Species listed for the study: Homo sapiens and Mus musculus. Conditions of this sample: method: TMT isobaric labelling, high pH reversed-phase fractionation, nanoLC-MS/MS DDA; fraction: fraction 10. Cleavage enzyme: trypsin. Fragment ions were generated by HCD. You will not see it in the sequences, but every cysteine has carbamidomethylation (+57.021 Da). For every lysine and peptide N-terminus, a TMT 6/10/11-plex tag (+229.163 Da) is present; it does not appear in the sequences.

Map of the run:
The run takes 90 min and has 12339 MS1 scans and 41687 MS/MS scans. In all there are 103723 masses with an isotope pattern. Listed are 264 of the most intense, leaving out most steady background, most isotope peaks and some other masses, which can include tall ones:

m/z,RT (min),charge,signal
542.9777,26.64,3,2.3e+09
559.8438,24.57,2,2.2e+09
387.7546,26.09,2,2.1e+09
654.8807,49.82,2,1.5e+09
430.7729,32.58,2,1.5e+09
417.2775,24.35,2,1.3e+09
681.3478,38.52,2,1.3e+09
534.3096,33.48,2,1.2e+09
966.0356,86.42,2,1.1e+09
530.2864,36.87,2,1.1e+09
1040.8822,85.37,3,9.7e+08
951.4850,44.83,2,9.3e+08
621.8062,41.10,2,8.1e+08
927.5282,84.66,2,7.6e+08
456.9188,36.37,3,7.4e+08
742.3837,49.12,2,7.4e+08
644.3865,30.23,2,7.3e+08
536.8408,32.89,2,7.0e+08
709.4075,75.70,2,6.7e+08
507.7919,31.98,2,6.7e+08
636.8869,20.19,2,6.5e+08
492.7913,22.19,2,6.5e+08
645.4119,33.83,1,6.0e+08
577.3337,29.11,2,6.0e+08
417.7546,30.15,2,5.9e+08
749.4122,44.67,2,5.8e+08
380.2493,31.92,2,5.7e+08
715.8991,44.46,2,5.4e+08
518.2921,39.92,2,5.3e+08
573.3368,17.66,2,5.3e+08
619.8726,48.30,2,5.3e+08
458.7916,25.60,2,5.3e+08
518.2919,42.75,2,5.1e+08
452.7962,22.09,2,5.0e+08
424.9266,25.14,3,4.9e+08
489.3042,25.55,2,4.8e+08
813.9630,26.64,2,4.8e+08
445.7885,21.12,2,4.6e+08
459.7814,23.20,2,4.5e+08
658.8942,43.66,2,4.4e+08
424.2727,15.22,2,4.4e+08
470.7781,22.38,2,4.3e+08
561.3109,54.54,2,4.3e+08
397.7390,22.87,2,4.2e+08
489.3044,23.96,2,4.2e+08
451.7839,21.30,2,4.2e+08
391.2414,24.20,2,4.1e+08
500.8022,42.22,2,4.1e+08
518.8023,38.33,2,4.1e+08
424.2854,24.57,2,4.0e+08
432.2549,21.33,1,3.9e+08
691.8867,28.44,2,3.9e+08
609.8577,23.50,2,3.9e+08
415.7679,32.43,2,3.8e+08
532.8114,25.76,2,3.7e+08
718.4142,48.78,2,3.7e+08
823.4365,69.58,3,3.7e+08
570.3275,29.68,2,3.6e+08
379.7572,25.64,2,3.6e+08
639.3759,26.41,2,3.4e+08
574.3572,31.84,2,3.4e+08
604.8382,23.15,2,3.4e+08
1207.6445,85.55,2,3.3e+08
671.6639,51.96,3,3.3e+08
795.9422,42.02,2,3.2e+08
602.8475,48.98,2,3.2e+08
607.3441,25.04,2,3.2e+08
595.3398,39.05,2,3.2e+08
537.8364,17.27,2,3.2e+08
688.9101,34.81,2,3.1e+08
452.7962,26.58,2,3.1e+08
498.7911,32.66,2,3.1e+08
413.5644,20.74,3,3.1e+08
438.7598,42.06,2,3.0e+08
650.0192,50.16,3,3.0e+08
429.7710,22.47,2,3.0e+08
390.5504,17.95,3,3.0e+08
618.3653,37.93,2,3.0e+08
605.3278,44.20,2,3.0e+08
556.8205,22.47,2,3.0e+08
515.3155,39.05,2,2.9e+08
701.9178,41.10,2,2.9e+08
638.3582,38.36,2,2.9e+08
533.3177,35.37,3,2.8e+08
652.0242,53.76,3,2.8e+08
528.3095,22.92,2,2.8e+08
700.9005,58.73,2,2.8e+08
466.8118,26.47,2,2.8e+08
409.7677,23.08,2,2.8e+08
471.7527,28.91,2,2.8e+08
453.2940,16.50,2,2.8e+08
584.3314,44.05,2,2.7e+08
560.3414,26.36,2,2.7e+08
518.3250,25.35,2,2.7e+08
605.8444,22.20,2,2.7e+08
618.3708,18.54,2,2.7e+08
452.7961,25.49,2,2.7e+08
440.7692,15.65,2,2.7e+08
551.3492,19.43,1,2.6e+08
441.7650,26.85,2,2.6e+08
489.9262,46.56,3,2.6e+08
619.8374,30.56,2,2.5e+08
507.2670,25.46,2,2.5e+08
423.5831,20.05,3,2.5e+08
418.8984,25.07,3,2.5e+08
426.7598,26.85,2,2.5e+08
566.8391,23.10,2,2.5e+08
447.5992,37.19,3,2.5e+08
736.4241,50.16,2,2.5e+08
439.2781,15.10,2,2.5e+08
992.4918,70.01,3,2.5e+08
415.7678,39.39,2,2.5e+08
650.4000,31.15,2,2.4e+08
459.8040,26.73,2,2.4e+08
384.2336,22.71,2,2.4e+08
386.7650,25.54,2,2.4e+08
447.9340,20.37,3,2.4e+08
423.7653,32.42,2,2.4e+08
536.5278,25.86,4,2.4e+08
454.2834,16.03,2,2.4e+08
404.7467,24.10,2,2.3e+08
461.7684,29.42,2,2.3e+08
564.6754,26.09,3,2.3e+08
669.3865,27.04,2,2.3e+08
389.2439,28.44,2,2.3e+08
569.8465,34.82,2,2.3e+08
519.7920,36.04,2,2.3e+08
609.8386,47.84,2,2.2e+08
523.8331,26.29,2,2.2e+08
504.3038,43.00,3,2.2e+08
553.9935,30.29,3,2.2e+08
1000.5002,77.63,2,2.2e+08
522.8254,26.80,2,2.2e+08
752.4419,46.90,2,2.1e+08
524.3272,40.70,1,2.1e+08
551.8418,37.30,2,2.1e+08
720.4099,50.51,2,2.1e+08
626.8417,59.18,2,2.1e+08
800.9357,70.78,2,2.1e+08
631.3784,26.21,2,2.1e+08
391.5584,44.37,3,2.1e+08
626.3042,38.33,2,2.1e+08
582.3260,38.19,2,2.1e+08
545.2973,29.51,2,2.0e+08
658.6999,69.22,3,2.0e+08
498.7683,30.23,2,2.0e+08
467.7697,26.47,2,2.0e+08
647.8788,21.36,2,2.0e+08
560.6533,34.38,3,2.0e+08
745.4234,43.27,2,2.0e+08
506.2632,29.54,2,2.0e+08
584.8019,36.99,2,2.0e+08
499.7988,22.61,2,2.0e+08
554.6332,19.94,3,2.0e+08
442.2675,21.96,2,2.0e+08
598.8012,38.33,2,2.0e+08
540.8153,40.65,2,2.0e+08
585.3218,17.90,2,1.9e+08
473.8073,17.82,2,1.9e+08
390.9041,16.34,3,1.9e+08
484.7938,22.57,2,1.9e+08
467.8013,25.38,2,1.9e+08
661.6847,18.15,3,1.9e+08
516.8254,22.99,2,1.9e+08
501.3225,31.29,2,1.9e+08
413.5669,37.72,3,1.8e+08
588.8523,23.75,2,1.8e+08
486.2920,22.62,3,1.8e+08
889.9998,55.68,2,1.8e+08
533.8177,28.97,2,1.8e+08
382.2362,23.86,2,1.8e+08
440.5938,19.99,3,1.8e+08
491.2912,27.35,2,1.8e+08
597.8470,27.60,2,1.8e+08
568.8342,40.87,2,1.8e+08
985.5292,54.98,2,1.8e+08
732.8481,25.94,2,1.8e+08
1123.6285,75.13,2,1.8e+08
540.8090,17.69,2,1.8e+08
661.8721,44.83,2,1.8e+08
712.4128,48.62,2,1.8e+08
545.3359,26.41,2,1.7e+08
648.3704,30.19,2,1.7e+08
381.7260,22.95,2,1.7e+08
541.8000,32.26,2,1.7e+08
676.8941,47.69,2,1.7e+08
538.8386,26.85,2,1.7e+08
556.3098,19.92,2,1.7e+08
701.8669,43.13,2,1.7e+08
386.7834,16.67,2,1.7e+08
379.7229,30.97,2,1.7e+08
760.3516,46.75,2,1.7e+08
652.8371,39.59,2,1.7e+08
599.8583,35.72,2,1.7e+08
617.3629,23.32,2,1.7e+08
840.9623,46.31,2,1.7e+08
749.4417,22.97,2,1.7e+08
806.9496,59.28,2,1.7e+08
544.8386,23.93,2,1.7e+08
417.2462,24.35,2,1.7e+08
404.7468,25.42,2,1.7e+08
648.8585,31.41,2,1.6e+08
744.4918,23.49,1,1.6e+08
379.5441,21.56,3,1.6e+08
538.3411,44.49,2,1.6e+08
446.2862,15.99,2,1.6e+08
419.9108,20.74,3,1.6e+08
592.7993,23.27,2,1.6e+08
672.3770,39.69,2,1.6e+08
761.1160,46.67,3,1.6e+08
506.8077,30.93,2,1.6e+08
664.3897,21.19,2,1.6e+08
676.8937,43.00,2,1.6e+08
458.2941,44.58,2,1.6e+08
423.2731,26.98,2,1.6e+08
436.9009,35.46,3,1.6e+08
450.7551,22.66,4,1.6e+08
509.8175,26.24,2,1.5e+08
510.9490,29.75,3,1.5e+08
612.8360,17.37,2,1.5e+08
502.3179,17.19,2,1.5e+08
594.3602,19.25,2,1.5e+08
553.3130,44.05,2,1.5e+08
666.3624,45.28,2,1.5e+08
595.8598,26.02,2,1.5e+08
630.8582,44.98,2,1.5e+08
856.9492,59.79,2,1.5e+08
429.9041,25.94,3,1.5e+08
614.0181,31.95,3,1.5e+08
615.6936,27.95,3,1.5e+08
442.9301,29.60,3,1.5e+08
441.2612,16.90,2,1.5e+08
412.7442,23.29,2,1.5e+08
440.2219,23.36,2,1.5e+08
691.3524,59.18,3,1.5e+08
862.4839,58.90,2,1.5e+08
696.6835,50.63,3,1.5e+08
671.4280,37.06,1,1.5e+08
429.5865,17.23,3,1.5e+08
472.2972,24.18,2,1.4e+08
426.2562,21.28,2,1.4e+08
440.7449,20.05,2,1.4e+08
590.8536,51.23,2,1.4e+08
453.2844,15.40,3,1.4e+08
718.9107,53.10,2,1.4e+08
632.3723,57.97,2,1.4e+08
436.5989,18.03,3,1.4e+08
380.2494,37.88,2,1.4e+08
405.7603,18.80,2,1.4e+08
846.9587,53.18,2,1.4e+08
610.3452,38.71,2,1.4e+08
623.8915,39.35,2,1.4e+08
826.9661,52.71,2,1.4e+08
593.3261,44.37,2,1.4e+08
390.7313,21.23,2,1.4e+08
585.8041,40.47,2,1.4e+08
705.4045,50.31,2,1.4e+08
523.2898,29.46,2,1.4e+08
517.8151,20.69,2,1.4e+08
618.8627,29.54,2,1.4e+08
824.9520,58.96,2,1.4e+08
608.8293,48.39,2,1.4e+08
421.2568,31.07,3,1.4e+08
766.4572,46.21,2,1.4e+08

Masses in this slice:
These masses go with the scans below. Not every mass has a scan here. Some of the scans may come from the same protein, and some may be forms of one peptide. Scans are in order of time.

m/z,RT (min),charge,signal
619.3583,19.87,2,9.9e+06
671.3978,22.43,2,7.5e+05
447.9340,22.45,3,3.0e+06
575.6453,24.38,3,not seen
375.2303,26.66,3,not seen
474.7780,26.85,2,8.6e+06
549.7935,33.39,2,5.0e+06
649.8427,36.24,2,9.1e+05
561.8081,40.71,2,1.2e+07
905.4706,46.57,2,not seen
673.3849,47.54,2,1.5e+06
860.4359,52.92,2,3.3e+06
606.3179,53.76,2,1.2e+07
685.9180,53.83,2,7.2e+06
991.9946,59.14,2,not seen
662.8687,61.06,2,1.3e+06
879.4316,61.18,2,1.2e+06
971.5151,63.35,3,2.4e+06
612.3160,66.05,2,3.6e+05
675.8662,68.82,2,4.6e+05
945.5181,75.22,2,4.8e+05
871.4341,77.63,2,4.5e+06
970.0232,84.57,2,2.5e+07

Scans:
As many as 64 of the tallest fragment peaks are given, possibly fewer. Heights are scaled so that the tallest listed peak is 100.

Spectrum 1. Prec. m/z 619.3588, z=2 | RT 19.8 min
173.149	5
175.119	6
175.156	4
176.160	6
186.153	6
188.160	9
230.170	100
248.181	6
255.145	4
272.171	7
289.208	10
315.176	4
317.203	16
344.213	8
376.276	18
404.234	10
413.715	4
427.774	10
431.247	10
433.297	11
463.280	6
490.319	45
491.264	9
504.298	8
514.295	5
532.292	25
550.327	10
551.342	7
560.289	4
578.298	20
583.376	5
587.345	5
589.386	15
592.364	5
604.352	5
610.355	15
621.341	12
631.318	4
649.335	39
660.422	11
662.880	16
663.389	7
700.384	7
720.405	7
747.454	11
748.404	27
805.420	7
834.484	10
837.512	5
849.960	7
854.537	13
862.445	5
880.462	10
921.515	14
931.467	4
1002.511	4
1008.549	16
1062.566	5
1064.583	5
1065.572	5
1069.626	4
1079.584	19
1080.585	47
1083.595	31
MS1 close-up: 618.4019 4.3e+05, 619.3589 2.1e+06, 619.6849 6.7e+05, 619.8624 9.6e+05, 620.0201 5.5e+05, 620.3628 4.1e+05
Rank 1: SSSSAVGGK (prob. 99%)
Fragment ions: {"y1": 376.28, "y2": 433.30, "y3": 490.32, "y4": 589.39, "y5": 660.42, "y6": 747.45, "y7": 834.48, "y8": 921.52, "b1": 317.20, "b2": 404.23, "b3": 491.26, "b4": 578.30, "b5": 649.34, "b6": 748.40, "b7": 805.42, "b8": 862.45, "b4-H2O": 560.29, "b5-H2O": 631.32, "a1": 289.21, "a5": 621.34, "a6": 720.41, "precursor-H2O 2+": 610.36, "tag ion": 230.17}

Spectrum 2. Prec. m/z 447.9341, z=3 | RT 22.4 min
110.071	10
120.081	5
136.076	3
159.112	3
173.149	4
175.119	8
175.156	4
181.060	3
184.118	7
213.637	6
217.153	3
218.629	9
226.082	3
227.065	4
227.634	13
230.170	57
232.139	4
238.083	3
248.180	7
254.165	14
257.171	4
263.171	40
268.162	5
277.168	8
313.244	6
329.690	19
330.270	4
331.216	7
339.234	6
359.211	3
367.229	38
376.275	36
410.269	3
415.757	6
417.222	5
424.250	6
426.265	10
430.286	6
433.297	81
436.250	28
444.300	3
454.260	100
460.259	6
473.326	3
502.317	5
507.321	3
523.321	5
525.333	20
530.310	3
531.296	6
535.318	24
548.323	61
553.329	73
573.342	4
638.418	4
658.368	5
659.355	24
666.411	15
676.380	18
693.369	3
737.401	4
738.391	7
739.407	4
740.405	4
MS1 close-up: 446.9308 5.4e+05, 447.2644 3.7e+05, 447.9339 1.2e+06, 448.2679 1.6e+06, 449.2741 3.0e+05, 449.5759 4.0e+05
Rank 1: HSVIQN(deam)GK (prob. 99%)
Fragment ions: {"y1": 376.28, "y2": 433.30, "y2 2+": 217.15, "y3": 548.32, "y4": 676.38, "b1": 367.23, "b1 2+": 184.12, "b2": 454.26, "b2 2+": 227.63, "b3": 553.33, "b3 2+": 277.17, "b4": 666.41, "y3-H2O": 530.31, "y3-NH3": 531.30, "y4-H2O": 658.37, "y4-NH3": 659.36, "b2-H2O": 436.25, "b2-H2O 2+": 218.63, "b3-H2O": 535.32, "b3-H2O 2+": 268.16, "a1": 339.23, "a2": 426.27, "a3": 525.33, "a4": 638.42, "imm H": 110.07, "tag ion": 230.17}

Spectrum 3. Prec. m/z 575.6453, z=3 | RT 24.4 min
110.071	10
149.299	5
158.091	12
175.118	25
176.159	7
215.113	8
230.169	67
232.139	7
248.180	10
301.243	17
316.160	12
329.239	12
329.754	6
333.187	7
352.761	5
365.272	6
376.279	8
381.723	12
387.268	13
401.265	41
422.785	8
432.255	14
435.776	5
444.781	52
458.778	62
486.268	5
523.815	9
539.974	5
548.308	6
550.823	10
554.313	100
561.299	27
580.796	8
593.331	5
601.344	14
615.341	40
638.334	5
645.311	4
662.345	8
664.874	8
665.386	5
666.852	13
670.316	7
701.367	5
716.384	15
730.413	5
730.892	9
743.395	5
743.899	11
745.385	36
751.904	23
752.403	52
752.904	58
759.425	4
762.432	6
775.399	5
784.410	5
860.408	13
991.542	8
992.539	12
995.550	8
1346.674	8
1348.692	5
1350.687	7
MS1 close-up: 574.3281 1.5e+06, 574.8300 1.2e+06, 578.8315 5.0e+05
Rank 1: VKDDM(ox)TEVTGR (prob. 99%)
Fragment ions: {"y1": 175.12, "y2": 232.14, "y3": 333.19, "y4": 432.26, "y5": 561.30, "y6": 662.35, "b1": 329.24, "b3 2+": 401.27, "b4 2+": 458.78, "y1-NH3": 158.09, "y2-NH3": 215.11, "y3-NH3": 316.16, "y6-NH3": 645.31, "y7-CH4SO": 745.39, "y8-CH4SO": 860.41, "b7-H2O 2+": 638.33, "a1": 301.24, "precursor-CH4SO 3+": 554.31, "tag ion": 230.17}

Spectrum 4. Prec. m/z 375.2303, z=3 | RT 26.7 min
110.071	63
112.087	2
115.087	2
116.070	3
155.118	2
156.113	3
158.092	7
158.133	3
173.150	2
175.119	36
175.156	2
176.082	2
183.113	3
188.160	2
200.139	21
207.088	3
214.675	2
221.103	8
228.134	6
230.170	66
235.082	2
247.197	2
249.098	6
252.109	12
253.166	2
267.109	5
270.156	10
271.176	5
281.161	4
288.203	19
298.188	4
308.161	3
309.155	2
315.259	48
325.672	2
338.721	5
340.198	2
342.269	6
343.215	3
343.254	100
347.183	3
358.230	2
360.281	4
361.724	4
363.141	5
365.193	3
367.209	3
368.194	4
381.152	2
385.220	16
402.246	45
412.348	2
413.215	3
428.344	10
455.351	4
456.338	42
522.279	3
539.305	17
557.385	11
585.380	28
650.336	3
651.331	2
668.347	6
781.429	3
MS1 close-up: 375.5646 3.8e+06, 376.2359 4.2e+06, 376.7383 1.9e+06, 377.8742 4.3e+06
Rank 1: IIEHNIR (prob. 99%)
Fragment ions: {"y1": 175.12, "y2": 288.20, "y3": 402.25, "y4": 539.31, "y4 2+": 270.16, "y5": 668.35, "y6": 781.43, "b1": 343.25, "b2": 456.34, "b3": 585.38, "b4 2+": 361.72, "y1-NH3": 158.09, "y2-NH3": 271.18, "y3-NH3": 385.22, "y4-NH3": 522.28, "y5-H2O": 650.34, "y5-H2O 2+": 325.67, "a1": 315.26, "a2": 428.34, "a3": 557.39, "int NI-CO": 200.14, "int NI": 228.13, "int EH-H2O": 249.10, "int HN": 252.11, "int EH": 267.11, "int EHN-H2O": 363.14, "int HNI": 365.19, "int EHN": 381.15, "imm H": 110.07, "imm R-NH3": 112.09, "tag ion": 230.17}

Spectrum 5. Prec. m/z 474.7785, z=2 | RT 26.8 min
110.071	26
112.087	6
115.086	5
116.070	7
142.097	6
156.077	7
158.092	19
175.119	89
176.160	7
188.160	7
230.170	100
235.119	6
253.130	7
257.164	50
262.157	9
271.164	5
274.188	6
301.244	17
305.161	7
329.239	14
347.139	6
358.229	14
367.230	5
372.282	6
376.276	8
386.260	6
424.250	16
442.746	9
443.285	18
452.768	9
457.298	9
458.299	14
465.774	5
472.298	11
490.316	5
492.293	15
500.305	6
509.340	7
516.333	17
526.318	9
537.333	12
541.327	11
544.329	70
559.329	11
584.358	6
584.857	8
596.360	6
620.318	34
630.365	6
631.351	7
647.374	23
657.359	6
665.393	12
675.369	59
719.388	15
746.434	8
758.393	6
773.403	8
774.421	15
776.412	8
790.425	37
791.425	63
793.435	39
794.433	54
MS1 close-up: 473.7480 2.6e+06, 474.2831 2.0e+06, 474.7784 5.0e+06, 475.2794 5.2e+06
Rank 1: VGGTMVR (prob. 98%)
Fragment ions: {"y1": 175.12, "y2": 274.19, "y6": 620.32, "b1": 329.24, "b2": 386.26, "b3": 443.29, "b4": 544.33, "b5": 675.37, "y1-NH3": 158.09, "y2-NH3": 257.16, "b4-H2O": 526.32, "b5-H2O": 657.36, "a1": 301.24, "a4": 516.33, "a5": 647.37, "precursor-H2O 2+": 465.77, "int GGTM": 347.14, "imm R-NH3": 112.09, "tag ion": 230.17}

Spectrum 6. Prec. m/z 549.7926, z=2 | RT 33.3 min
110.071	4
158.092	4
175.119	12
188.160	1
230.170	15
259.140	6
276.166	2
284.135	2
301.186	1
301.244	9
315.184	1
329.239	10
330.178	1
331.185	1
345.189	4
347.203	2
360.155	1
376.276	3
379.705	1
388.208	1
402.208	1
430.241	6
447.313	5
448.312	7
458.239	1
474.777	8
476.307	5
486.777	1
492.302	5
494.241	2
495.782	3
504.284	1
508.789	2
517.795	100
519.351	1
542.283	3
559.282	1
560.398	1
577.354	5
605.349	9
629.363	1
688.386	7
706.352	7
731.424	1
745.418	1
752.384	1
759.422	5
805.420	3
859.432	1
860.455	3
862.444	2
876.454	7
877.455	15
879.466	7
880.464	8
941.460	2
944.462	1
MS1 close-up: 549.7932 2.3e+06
Rank 1: VFEM(ox)ATR (prob. 99%)
Fragment ions: {"y1": 175.12, "y2": 276.17, "y3": 347.20, "y4": 494.24, "b1": 329.24, "b2": 476.31, "b3": 605.35, "b4": 752.38, "y1-NH3": 158.09, "y2-NH3": 259.14, "y3-NH3": 330.18, "y4-CH4SO": 430.24, "y5-CH4SO": 559.28, "y6-CH4SO": 706.35, "b4-CH4SO": 688.39, "b5-CH4SO": 759.42, "a1": 301.24, "a2": 448.31, "a3": 577.35, "precursor-CH4SO 2+": 517.80, "tag ion": 230.17}

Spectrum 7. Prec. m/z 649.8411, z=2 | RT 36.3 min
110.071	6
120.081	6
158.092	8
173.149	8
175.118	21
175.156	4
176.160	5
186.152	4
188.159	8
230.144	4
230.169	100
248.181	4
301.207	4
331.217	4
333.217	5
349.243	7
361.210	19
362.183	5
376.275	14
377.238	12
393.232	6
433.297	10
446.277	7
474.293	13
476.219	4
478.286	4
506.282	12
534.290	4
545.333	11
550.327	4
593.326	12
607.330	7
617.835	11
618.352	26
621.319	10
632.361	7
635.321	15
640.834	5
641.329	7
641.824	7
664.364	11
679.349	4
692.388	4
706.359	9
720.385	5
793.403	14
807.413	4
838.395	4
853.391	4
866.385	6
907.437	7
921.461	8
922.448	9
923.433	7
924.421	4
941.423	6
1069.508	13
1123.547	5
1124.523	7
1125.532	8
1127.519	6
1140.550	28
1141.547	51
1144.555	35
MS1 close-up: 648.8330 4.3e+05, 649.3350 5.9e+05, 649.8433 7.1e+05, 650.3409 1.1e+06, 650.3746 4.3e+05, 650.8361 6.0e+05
Rank 1: FEEACGK (prob. 99%)
Fragment ions: {"y1": 376.28, "y2": 433.30, "y3": 593.33, "y4": 664.36, "y5": 793.40, "y6": 922.45, "b1": 377.24, "b2": 506.28, "b3": 635.32, "b4": 706.36, "b5": 866.39, "a1": 349.24, "a2": 478.29, "a3": 607.33, "a5": 838.40, "precursor-H2O 2+": 640.83, "precursor-NH3 2+": 641.33, "imm F": 120.08, "tag ion": 230.17}

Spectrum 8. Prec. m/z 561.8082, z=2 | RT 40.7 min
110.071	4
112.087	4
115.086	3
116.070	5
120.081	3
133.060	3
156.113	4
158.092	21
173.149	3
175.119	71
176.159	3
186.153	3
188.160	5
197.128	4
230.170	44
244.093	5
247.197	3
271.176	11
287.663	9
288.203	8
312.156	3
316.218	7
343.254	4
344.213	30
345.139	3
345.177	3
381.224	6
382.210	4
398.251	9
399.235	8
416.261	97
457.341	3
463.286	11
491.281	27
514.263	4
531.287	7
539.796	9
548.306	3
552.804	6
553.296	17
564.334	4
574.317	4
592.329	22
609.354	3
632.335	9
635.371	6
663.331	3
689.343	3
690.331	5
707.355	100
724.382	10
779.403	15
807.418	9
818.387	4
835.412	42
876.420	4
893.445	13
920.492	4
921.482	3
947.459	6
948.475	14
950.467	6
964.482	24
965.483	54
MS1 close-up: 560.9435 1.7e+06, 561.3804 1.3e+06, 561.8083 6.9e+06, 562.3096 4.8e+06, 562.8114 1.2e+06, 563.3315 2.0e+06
Rank 1: NFTDQLR (prob. 99%)
Fragment ions: {"y1": 175.12, "y2": 288.20, "y3": 416.26, "y4": 531.29, "y5": 632.34, "y6": 779.40, "b1": 344.21, "b2": 491.28, "b3": 592.33, "b4": 707.36, "b5": 835.41, "y1-NH3": 158.09, "y2-NH3": 271.18, "y3-H2O": 398.25, "y3-NH3": 399.24, "y4-NH3": 514.26, "b3-H2O": 574.32, "b4-H2O": 689.34, "b4-NH3": 690.33, "b5-NH3": 818.39, "a1": 316.22, "a2": 463.29, "a3": 564.33, "a5": 807.42, "precursor-H2O 2+": 552.80, "precursor-NH3 2+": 553.30, "int DQ": 244.09, "int TDQ": 345.14, "imm R-NH3": 112.09, "imm F": 120.08, "tag ion": 230.17}

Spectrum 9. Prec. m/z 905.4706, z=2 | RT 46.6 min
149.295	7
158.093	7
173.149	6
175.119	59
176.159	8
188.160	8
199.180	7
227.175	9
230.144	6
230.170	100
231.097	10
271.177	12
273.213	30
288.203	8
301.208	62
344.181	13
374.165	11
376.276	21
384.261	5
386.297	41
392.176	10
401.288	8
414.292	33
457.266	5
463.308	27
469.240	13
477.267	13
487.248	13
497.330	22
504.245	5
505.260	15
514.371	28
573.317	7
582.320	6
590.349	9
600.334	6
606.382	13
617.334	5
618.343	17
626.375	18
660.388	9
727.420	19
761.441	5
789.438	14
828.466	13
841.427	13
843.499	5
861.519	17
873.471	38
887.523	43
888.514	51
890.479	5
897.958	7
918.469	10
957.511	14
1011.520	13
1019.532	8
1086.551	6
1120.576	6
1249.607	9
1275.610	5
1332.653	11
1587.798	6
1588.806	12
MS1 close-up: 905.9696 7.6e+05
Rank 1: AIM(ox)YEETTYSK (prob. 99%)
Fragment ions: {"y1": 376.28, "y2": 463.31, "y3": 626.38, "y4": 727.42, "y5": 828.47, "y6": 957.51, "y7": 1086.55, "y8": 1249.61, "b1": 301.21, "b2": 414.29, "y9-CH4SO": 1332.65, "b3-CH4SO": 497.33, "b4-CH4SO": 660.39, "b5-CH4SO": 789.44, "b7-CH4SO": 1019.53, "b8-CH4SO": 1120.58, "a1": 273.21, "a2": 386.30, "precursor-CH4SO 2+": 873.47, "tag ion": 230.17}

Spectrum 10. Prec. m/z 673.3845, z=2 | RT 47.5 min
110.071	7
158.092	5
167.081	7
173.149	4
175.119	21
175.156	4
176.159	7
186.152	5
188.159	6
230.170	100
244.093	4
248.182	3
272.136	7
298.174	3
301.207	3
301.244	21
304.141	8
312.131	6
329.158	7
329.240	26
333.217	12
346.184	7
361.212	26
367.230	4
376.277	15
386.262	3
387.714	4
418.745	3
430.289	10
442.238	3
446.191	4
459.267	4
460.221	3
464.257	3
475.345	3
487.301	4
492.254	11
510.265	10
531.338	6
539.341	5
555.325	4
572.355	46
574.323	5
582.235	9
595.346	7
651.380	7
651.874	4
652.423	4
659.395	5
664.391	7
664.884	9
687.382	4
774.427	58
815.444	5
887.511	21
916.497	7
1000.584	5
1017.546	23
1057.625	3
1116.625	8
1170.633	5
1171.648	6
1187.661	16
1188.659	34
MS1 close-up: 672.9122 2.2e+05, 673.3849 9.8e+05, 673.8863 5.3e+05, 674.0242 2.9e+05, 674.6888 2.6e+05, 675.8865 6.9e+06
Rank 1: VTTQDLIGNR (prob. 99%)
Fragment ions: {"y1": 175.12, "y3": 346.18, "y4": 459.27, "y5": 572.36, "y6": 687.38, "y7": 815.44, "y8": 916.50, "y9": 1017.55, "b1": 329.24, "b2": 430.29, "b3": 531.34, "b4": 659.40, "b5": 774.43, "b6": 887.51, "b7": 1000.58, "b8": 1057.63, "b9": 1171.65, "y1-NH3": 158.09, "y2-NH3": 272.14, "y3-NH3": 329.16, "y4-NH3": 442.24, "y5-NH3": 555.33, "a1": 301.24, "precursor-H2O 2+": 664.39, "precursor-NH3 2+": 664.88, "int QD": 244.09, "int TTQD": 446.19, "tag ion": 230.17}

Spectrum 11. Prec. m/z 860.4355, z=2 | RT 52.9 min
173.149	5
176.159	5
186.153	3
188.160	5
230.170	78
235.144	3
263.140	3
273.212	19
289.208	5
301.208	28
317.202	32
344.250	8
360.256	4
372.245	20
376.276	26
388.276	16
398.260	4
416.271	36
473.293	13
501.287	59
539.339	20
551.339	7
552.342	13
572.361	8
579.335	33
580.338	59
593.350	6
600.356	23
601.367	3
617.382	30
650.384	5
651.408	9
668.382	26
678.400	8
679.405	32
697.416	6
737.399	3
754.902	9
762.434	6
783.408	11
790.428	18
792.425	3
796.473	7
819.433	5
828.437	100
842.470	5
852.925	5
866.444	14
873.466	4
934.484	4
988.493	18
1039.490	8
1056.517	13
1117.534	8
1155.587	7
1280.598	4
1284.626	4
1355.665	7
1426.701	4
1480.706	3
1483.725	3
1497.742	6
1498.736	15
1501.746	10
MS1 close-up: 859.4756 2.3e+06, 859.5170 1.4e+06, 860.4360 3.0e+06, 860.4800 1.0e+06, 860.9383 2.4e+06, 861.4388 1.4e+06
Rank 1: AAEVW(kyn)M(ox)DEYK (prob. 90%)
Fragment ions: {"y1": 376.28, "y2": 539.34, "y3": 668.38, "y4": 783.41, "b1": 301.21, "b2": 372.25, "b3": 501.29, "b4": 600.36, "b5": 790.43, "y5-CH4SO": 866.44, "y6-CH4SO": 1056.52, "y7-CH4SO": 1155.59, "y8-CH4SO": 1284.63, "y9-CH4SO": 1355.67, "b6-CH4SO": 873.47, "b7-CH4SO": 988.49, "b8-CH4SO": 1117.53, "b9-CH4SO": 1280.60, "a1": 273.21, "a2": 344.25, "a3": 473.29, "a4": 572.36, "a5": 762.43, "precursor-CH4SO 2+": 828.44, "tag ion": 230.17}

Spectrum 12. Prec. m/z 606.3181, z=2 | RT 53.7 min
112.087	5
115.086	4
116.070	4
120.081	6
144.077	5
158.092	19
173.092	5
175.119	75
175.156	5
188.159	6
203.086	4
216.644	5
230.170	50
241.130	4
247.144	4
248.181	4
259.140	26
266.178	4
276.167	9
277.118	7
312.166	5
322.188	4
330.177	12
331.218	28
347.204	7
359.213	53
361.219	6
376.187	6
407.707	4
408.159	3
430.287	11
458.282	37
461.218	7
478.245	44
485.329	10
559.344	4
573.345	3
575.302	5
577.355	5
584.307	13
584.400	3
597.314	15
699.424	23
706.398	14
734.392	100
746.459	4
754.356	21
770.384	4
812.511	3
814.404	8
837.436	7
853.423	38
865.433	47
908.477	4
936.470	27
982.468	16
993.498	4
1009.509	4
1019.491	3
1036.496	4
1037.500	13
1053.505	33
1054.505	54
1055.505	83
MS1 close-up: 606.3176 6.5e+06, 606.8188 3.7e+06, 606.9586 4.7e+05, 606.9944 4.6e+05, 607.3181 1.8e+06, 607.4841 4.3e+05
Compared with scan 6, the neutral mass is about 113.05 Da heavier. The peaks in common include that scan's y1, y2 and y3. Shifted by that mass: scan 6's b4 to 865.43 (b5 here).
Rank 1: EVFEMATR (prob. 99%)
Fragment ions: {"y1": 175.12, "y2": 276.17, "y3": 347.20, "y4": 478.25, "y6": 754.36, "y7": 853.42, "b1": 359.21, "b2": 458.28, "b4": 734.39, "b5": 865.43, "b6": 936.47, "y1-NH3": 158.09, "y2-NH3": 259.14, "y3-NH3": 330.18, "y4-NH3": 461.22, "a1": 331.22, "a2": 430.29, "a3": 577.36, "a4": 706.40, "a5": 837.44, "a6": 908.48, "precursor-H2O 2+": 597.31, "int AT": 173.09, "int MA": 203.09, "int VF": 247.14, "int FE": 277.12, "int VFE": 376.19, "int FEM": 408.16, "imm R-NH3": 112.09, "imm F": 120.08, "tag ion": 230.17}

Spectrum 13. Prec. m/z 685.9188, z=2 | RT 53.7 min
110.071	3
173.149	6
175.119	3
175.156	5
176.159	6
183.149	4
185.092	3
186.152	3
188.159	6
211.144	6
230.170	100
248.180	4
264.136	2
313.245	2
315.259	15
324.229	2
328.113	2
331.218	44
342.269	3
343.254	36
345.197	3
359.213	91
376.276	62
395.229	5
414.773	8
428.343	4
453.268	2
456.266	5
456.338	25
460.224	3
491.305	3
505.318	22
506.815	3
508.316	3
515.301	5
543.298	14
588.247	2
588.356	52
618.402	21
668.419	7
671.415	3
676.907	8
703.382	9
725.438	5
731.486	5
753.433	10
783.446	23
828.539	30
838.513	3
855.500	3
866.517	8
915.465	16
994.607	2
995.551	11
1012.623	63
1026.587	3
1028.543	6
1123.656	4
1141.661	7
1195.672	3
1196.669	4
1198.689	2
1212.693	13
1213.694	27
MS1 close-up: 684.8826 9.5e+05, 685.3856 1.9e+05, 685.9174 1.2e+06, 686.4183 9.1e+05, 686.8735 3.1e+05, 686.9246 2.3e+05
Rank 1: EPSPLLEK (prob. 99%)
Fragment ions: {"y1": 376.28, "y2": 505.32, "y3": 618.40, "y4": 731.49, "y5": 828.54, "y5 2+": 414.77, "y7": 1012.62, "y7 2+": 506.82, "b1": 359.21, "b2": 456.27, "b3": 543.30, "b5": 753.43, "b6": 866.52, "y7-H2O": 994.61, "a1": 331.22, "a3": 515.30, "a5": 725.44, "precursor-H2O 2+": 676.91, "int PL-CO": 183.15, "int PS": 185.09, "int PL": 211.14, "int PLL": 324.23, "int PSPL": 395.23, "int PLLE": 453.27, "int PSPLL": 508.32, "tag ion": 230.17}

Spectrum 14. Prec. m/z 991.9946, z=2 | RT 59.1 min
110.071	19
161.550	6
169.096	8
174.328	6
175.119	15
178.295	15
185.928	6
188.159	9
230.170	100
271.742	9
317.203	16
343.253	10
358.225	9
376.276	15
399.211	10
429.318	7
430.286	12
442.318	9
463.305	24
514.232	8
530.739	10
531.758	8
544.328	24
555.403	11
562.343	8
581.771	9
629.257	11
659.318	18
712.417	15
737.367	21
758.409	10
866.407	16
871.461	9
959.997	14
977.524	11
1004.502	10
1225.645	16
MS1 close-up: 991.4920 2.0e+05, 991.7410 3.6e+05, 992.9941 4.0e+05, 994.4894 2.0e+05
Rank 1: none found

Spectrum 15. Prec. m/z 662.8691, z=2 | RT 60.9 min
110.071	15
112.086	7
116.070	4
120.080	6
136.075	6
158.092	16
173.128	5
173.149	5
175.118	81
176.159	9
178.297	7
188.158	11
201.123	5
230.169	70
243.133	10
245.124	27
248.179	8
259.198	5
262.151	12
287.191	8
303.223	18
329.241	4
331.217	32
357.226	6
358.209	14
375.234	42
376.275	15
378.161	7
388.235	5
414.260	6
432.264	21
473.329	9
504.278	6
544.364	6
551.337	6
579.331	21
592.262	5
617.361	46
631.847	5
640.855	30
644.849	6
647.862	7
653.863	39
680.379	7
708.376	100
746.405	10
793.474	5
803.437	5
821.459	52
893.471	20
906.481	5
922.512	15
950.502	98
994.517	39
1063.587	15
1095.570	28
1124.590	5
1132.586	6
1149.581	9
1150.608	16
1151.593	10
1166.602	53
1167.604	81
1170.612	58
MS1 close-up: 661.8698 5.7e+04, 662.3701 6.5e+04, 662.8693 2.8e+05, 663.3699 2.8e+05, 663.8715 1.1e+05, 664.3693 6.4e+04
Rank 1: TTFEIEISR (prob. 99%)
Fragment ions: {"y1": 175.12, "y2": 262.15, "y3": 375.23, "y4": 504.28, "y5": 617.36, "y6": 746.41, "y7": 893.47, "y8": 994.52, "b1": 331.22, "b2": 432.26, "b3": 579.33, "b4": 708.38, "b5": 821.46, "b6": 950.50, "b7": 1063.59, "b8": 1150.61, "y1-NH3": 158.09, "y2-NH3": 245.12, "y3-H2O": 357.23, "y3-NH3": 358.21, "a1": 303.22, "a3": 551.34, "a4": 680.38, "a6": 922.51, "precursor-H2O 2+": 653.86, "int IS-CO": 173.13, "int IS": 201.12, "int EI": 243.13, "imm R-NH3": 112.09, "imm F": 120.08, "tag ion": 230.17}

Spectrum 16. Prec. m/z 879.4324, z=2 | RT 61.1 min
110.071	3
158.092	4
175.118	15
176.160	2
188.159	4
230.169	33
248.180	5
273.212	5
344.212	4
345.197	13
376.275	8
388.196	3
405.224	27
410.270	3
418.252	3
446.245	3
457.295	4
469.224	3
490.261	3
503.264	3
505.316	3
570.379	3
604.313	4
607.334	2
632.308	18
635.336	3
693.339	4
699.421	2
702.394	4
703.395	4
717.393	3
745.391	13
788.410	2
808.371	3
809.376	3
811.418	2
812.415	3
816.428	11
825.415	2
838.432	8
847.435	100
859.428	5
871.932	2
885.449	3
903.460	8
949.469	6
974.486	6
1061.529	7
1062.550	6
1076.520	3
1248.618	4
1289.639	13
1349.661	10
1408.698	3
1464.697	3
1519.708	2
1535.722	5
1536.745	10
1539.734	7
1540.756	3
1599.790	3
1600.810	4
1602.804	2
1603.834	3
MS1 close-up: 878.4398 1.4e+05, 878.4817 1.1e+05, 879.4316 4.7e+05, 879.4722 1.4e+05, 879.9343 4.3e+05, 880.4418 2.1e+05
Rank 1: DTGELASASLDFM(ox)R (prob. 99%)
Fragment ions: {"y1": 175.12, "y3": 469.22, "b1": 345.20, "b2": 446.25, "b3": 503.26, "b4": 632.31, "b5": 745.39, "b6": 816.43, "b7": 903.46, "b9": 1061.53, "b11": 1289.64, "y1-NH3": 158.09, "y3-CH4SO": 405.22, "y9-CH4SO": 949.47, "y10-CH4SO": 1062.55, "y12-CH4SO": 1248.62, "y13-CH4SO": 1349.66, "b7-H2O": 885.45, "a2": 418.25, "a4": 604.31, "a5": 717.39, "precursor-CH4SO 2+": 847.44, "tag ion": 230.17}

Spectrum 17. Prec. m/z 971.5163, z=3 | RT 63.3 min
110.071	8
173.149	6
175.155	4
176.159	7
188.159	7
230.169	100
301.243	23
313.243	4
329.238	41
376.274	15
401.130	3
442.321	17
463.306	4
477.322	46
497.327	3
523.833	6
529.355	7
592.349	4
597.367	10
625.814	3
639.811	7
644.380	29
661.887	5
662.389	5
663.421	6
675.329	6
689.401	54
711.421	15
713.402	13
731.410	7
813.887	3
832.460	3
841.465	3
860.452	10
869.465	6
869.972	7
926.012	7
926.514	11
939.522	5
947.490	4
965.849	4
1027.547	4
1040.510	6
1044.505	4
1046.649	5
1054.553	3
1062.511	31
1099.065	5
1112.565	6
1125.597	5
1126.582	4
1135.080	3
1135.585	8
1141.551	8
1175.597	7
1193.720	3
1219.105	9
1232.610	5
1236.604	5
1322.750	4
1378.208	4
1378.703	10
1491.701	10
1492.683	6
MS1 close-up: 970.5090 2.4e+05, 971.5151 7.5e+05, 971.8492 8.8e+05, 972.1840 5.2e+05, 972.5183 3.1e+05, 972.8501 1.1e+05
Rank 1: VISDSESDIGGSDVEFKPDTK (prob. 99%)
Fragment ions: {"y1": 376.27, "y2": 477.32, "y3": 592.35, "y4": 689.40, "y5": 1046.65, "y5 2+": 523.83, "y6": 1193.72, "y6 2+": 597.37, "y7 2+": 661.89, "y8 2+": 711.42, "y12 2+": 869.47, "y13 2+": 926.01, "y17 2+": 1135.08, "b1": 329.24, "b2": 442.32, "b3": 529.36, "b4": 644.38, "b5": 731.41, "b6": 860.45, "b7": 947.49, "b8": 1062.51, "b9": 1175.60, "b10": 1232.61, "b13": 1491.70, "b17 2+": 1112.57, "b5-H2O": 713.40, "b8-H2O": 1044.51, "a1": 301.24, "a6": 832.46, "tag ion": 230.17, "y7 2+ isotope": 662.39, "y12 2+ isotope": 869.97, "y13 2+ isotope": 926.51, "y17 2+ isotope": 1135.59}

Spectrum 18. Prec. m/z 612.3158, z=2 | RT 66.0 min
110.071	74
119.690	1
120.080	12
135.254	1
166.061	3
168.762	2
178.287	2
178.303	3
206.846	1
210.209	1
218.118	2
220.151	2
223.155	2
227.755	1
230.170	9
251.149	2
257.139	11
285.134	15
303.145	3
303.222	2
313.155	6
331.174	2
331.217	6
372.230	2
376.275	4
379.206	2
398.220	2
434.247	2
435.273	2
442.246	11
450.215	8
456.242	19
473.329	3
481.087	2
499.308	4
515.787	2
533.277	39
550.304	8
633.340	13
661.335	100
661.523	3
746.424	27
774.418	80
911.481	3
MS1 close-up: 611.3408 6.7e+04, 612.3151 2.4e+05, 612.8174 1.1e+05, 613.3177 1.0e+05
Rank 1: TSDQIHFF (prob. 95%)
Fragment ions: {"y2": 313.16, "y3": 450.22, "b1": 331.22, "b3": 533.28, "b4": 661.34, "b5": 774.42, "b6": 911.48, "b6 2+": 456.24, "a1": 303.22, "a4": 633.34, "a5": 746.42, "int IH-CO": 223.16, "int IH": 251.15, "int HF-CO": 257.14, "int HF": 285.13, "int QIH": 379.21, "int IHF": 398.22, "imm H": 110.07, "imm F": 120.08, "tag ion": 230.17}

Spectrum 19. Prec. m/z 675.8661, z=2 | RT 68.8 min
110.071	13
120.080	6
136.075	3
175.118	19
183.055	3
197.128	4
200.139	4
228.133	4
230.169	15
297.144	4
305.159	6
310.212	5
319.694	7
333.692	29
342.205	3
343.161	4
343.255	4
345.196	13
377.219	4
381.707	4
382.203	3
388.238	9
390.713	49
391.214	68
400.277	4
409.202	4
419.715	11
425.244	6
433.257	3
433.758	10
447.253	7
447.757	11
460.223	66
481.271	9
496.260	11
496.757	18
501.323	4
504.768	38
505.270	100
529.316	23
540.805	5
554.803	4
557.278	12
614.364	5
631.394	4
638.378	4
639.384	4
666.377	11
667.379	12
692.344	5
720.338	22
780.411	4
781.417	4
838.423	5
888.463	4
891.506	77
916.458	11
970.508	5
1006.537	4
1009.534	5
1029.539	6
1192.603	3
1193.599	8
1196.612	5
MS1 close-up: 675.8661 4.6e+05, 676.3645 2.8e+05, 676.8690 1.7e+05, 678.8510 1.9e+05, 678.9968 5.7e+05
Rank 1: DDPYPVLFR (prob. 99%)
Fragment ions: {"y1": 175.12, "y5": 631.39, "y7": 891.51, "y8": 1006.54, "b1": 345.20, "b2": 460.22, "b3": 557.28, "b4": 720.34, "b6": 916.46, "b7": 1029.54, "y2-NH3": 305.16, "y5-NH3": 614.36, "a4": 692.34, "a6": 888.46, "int PVL": 310.21, "imm F": 120.08, "imm Y": 136.08, "tag ion": 230.17}

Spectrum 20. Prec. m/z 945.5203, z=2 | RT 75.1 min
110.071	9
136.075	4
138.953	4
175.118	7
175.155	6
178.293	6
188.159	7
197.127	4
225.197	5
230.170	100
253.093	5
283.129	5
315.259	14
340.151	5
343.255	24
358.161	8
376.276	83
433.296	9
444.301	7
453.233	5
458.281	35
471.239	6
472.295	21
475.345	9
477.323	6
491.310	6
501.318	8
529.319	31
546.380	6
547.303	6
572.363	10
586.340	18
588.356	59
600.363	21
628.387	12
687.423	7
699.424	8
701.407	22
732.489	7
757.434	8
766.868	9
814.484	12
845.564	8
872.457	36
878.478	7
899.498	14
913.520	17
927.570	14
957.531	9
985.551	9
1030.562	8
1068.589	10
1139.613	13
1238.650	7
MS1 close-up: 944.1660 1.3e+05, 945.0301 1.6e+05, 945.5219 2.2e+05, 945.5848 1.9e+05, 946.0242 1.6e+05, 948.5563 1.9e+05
Rank 1: LDAVEDLM(ox)AVPDK (prob. 99%)
Fragment ions: {"y1": 376.28, "y3": 588.36, "y4": 687.42, "b1": 343.26, "b2": 458.28, "b3": 529.32, "b4": 628.39, "b5": 757.43, "b6": 872.46, "b9-CH4SO": 1139.61, "a1": 315.26, "precursor-CH4SO 2+": 913.52, "int VP": 197.13, "int EDL-H2O": 340.15, "int EDL": 358.16, "tag ion": 230.17}

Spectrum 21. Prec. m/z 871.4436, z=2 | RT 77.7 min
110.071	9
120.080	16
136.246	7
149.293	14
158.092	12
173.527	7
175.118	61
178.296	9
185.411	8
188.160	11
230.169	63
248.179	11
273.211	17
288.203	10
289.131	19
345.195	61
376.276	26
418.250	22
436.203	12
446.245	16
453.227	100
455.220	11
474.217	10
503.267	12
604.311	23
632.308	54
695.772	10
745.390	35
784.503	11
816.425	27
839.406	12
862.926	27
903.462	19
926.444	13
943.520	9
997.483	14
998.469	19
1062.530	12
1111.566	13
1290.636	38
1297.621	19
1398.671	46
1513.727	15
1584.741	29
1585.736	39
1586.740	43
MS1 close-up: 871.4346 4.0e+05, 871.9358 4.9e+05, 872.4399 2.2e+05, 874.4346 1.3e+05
Compared with scan 16, the neutral mass is about 15.98 Da lighter. Shared peaks include that scan's b1, b2, b3, b4, b5, b6, b7 and y1.
Rank 1: DTGELASASLDFMR (prob. 90%)
Fragment ions: {"y1": 175.12, "y3": 453.23, "y7": 839.41, "y8": 926.44, "y9": 997.48, "b1": 345.20, "b2": 446.25, "b3": 503.27, "b4": 632.31, "b5": 745.39, "b6": 816.43, "b7": 903.46, "y1-NH3": 158.09, "y2-NH3": 289.13, "y3-NH3": 436.20, "a2": 418.25, "a4": 604.31, "precursor-NH3 2+": 862.93, "imm F": 120.08, "tag ion": 230.17}

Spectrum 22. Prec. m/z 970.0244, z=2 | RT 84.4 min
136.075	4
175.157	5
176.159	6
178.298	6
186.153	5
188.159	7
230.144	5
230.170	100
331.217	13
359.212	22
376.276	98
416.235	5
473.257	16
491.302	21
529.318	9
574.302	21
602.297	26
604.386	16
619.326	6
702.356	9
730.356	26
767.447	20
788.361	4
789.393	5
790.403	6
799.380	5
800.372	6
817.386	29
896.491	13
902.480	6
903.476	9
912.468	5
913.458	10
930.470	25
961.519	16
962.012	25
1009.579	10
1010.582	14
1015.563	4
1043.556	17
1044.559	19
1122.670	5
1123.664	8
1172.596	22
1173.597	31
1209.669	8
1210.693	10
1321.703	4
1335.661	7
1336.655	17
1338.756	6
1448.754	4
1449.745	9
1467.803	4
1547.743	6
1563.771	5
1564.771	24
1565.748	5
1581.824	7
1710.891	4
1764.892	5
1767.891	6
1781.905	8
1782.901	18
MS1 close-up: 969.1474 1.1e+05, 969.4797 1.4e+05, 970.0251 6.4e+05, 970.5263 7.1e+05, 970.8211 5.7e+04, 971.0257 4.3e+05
Rank 1: ENEQSLLEYLDK (prob. 99%)
Fragment ions: {"y1": 376.28, "y2": 491.30, "y3": 604.39, "y4": 767.45, "y5": 896.49, "y6": 1009.58, "b1": 359.21, "b2": 473.26, "b3": 602.30, "b4": 730.36, "b5": 817.39, "b6": 930.47, "b7": 1043.56, "b8": 1172.60, "b9": 1335.66, "b10": 1448.75, "b11": 1563.77, "b5-H2O": 799.38, "b6-H2O": 912.47, "a1": 331.22, "a3": 574.30, "a4": 702.36, "a5": 789.39, "a6": 902.48, "a7": 1015.56, "precursor-NH3 2+": 961.52, "imm Y": 136.08, "tag ion": 230.17, "b7 isotope": 1044.56, "b8 isotope": 1173.60}

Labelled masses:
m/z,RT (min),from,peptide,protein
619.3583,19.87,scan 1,SSSSAVGGK,Mark3
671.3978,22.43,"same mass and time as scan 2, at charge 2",HSVIQN(deam)GK,Mark3
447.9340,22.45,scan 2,HSVIQN(deam)GK,Mark3
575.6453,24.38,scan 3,VKDDM(ox)TEVTGR,Ago1
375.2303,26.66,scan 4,IIEHNIR,Pbrm1
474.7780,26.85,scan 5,VGGTMVR,Galnt2
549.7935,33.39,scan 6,VFEM(ox)ATR,Rhoa (or a close relative)
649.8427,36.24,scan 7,FEEACGK,Ralbp1
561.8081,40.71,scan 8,NFTDQLR,Ago1
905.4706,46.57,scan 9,AIM(ox)YEETTYSK,Msh6
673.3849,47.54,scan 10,VTTQDLIGNR,Dop1a
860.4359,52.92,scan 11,AAEVW(kyn)M(ox)DEYK,Galnt2 (or a close relative)
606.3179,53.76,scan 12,EVFEMATR,Rhoa (or a close relative)
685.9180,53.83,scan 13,EPSPLLEK,Pbrm1
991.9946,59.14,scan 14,unknown,-
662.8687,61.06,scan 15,TTFEIEISR,Virma
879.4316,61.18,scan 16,DTGELASASLDFM(ox)R,Virma
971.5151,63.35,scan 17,VISDSESDIGGSDVEFKPDTK,Msh6
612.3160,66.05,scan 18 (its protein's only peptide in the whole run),TSDQIHFF,"SERPINC1 of Bos taurus, a contaminant (rests on one peptide)"
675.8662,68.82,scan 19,DDPYPVLFR,Virma
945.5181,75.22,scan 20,LDAVEDLM(ox)AVPDK,Msh6
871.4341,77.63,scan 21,DTGELASASLDFMR,Virma
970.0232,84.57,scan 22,ENEQSLLEYLDK,Msh6

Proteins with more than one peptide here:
- Scans 1 and 2: 2 peptides of MAP/microtubule affinity-regulating kinase 3 (Mark3, Q03141). These scans cover residues 455-463 and 519-526 of its 753 residues.
- Scans 3 and 8: 2 peptides of Protein argonaute-1 (Ago1, Q8CJG1). These scans cover residues 399-409 and 467-473 of its 857 residues.
- Scans 4 and 13: 2 peptides of Protein polybromo-1 (Pbrm1, Q8BSQ9). These scans cover residues 570-576 and 1300-1307 of its 1634 residues.
- Scans 5 and 11: 2 peptides of Polypeptide N-acetylgalactosaminyltransferase 2 (Galnt2, Q6PB93). These scans cover residues 86-92 and 383-392 of its 570 residues. 1 of the peptides could also come from a close relative.
- Scans 6 and 12: 2 peptides of Transforming protein RhoA (Rhoa, Q9QUI0). These scans cover residues 169-176 of its 193 residues. Each could also come from a close relative.
- Scans 9, 17, 20 and 22: 4 peptides of DNA mismatch repair protein Msh6 (Msh6, P54276). These scans cover residues 250-270, 789-801, 839-849 and 943-954 of its 1358 residues.
- Scans 15, 16, 19 and 21: 3 peptides of Protein virilizer homolog (Virma, A2AIV2). These scans cover residues 357-365, 666-674 and 1388-1401 of its 1811 residues.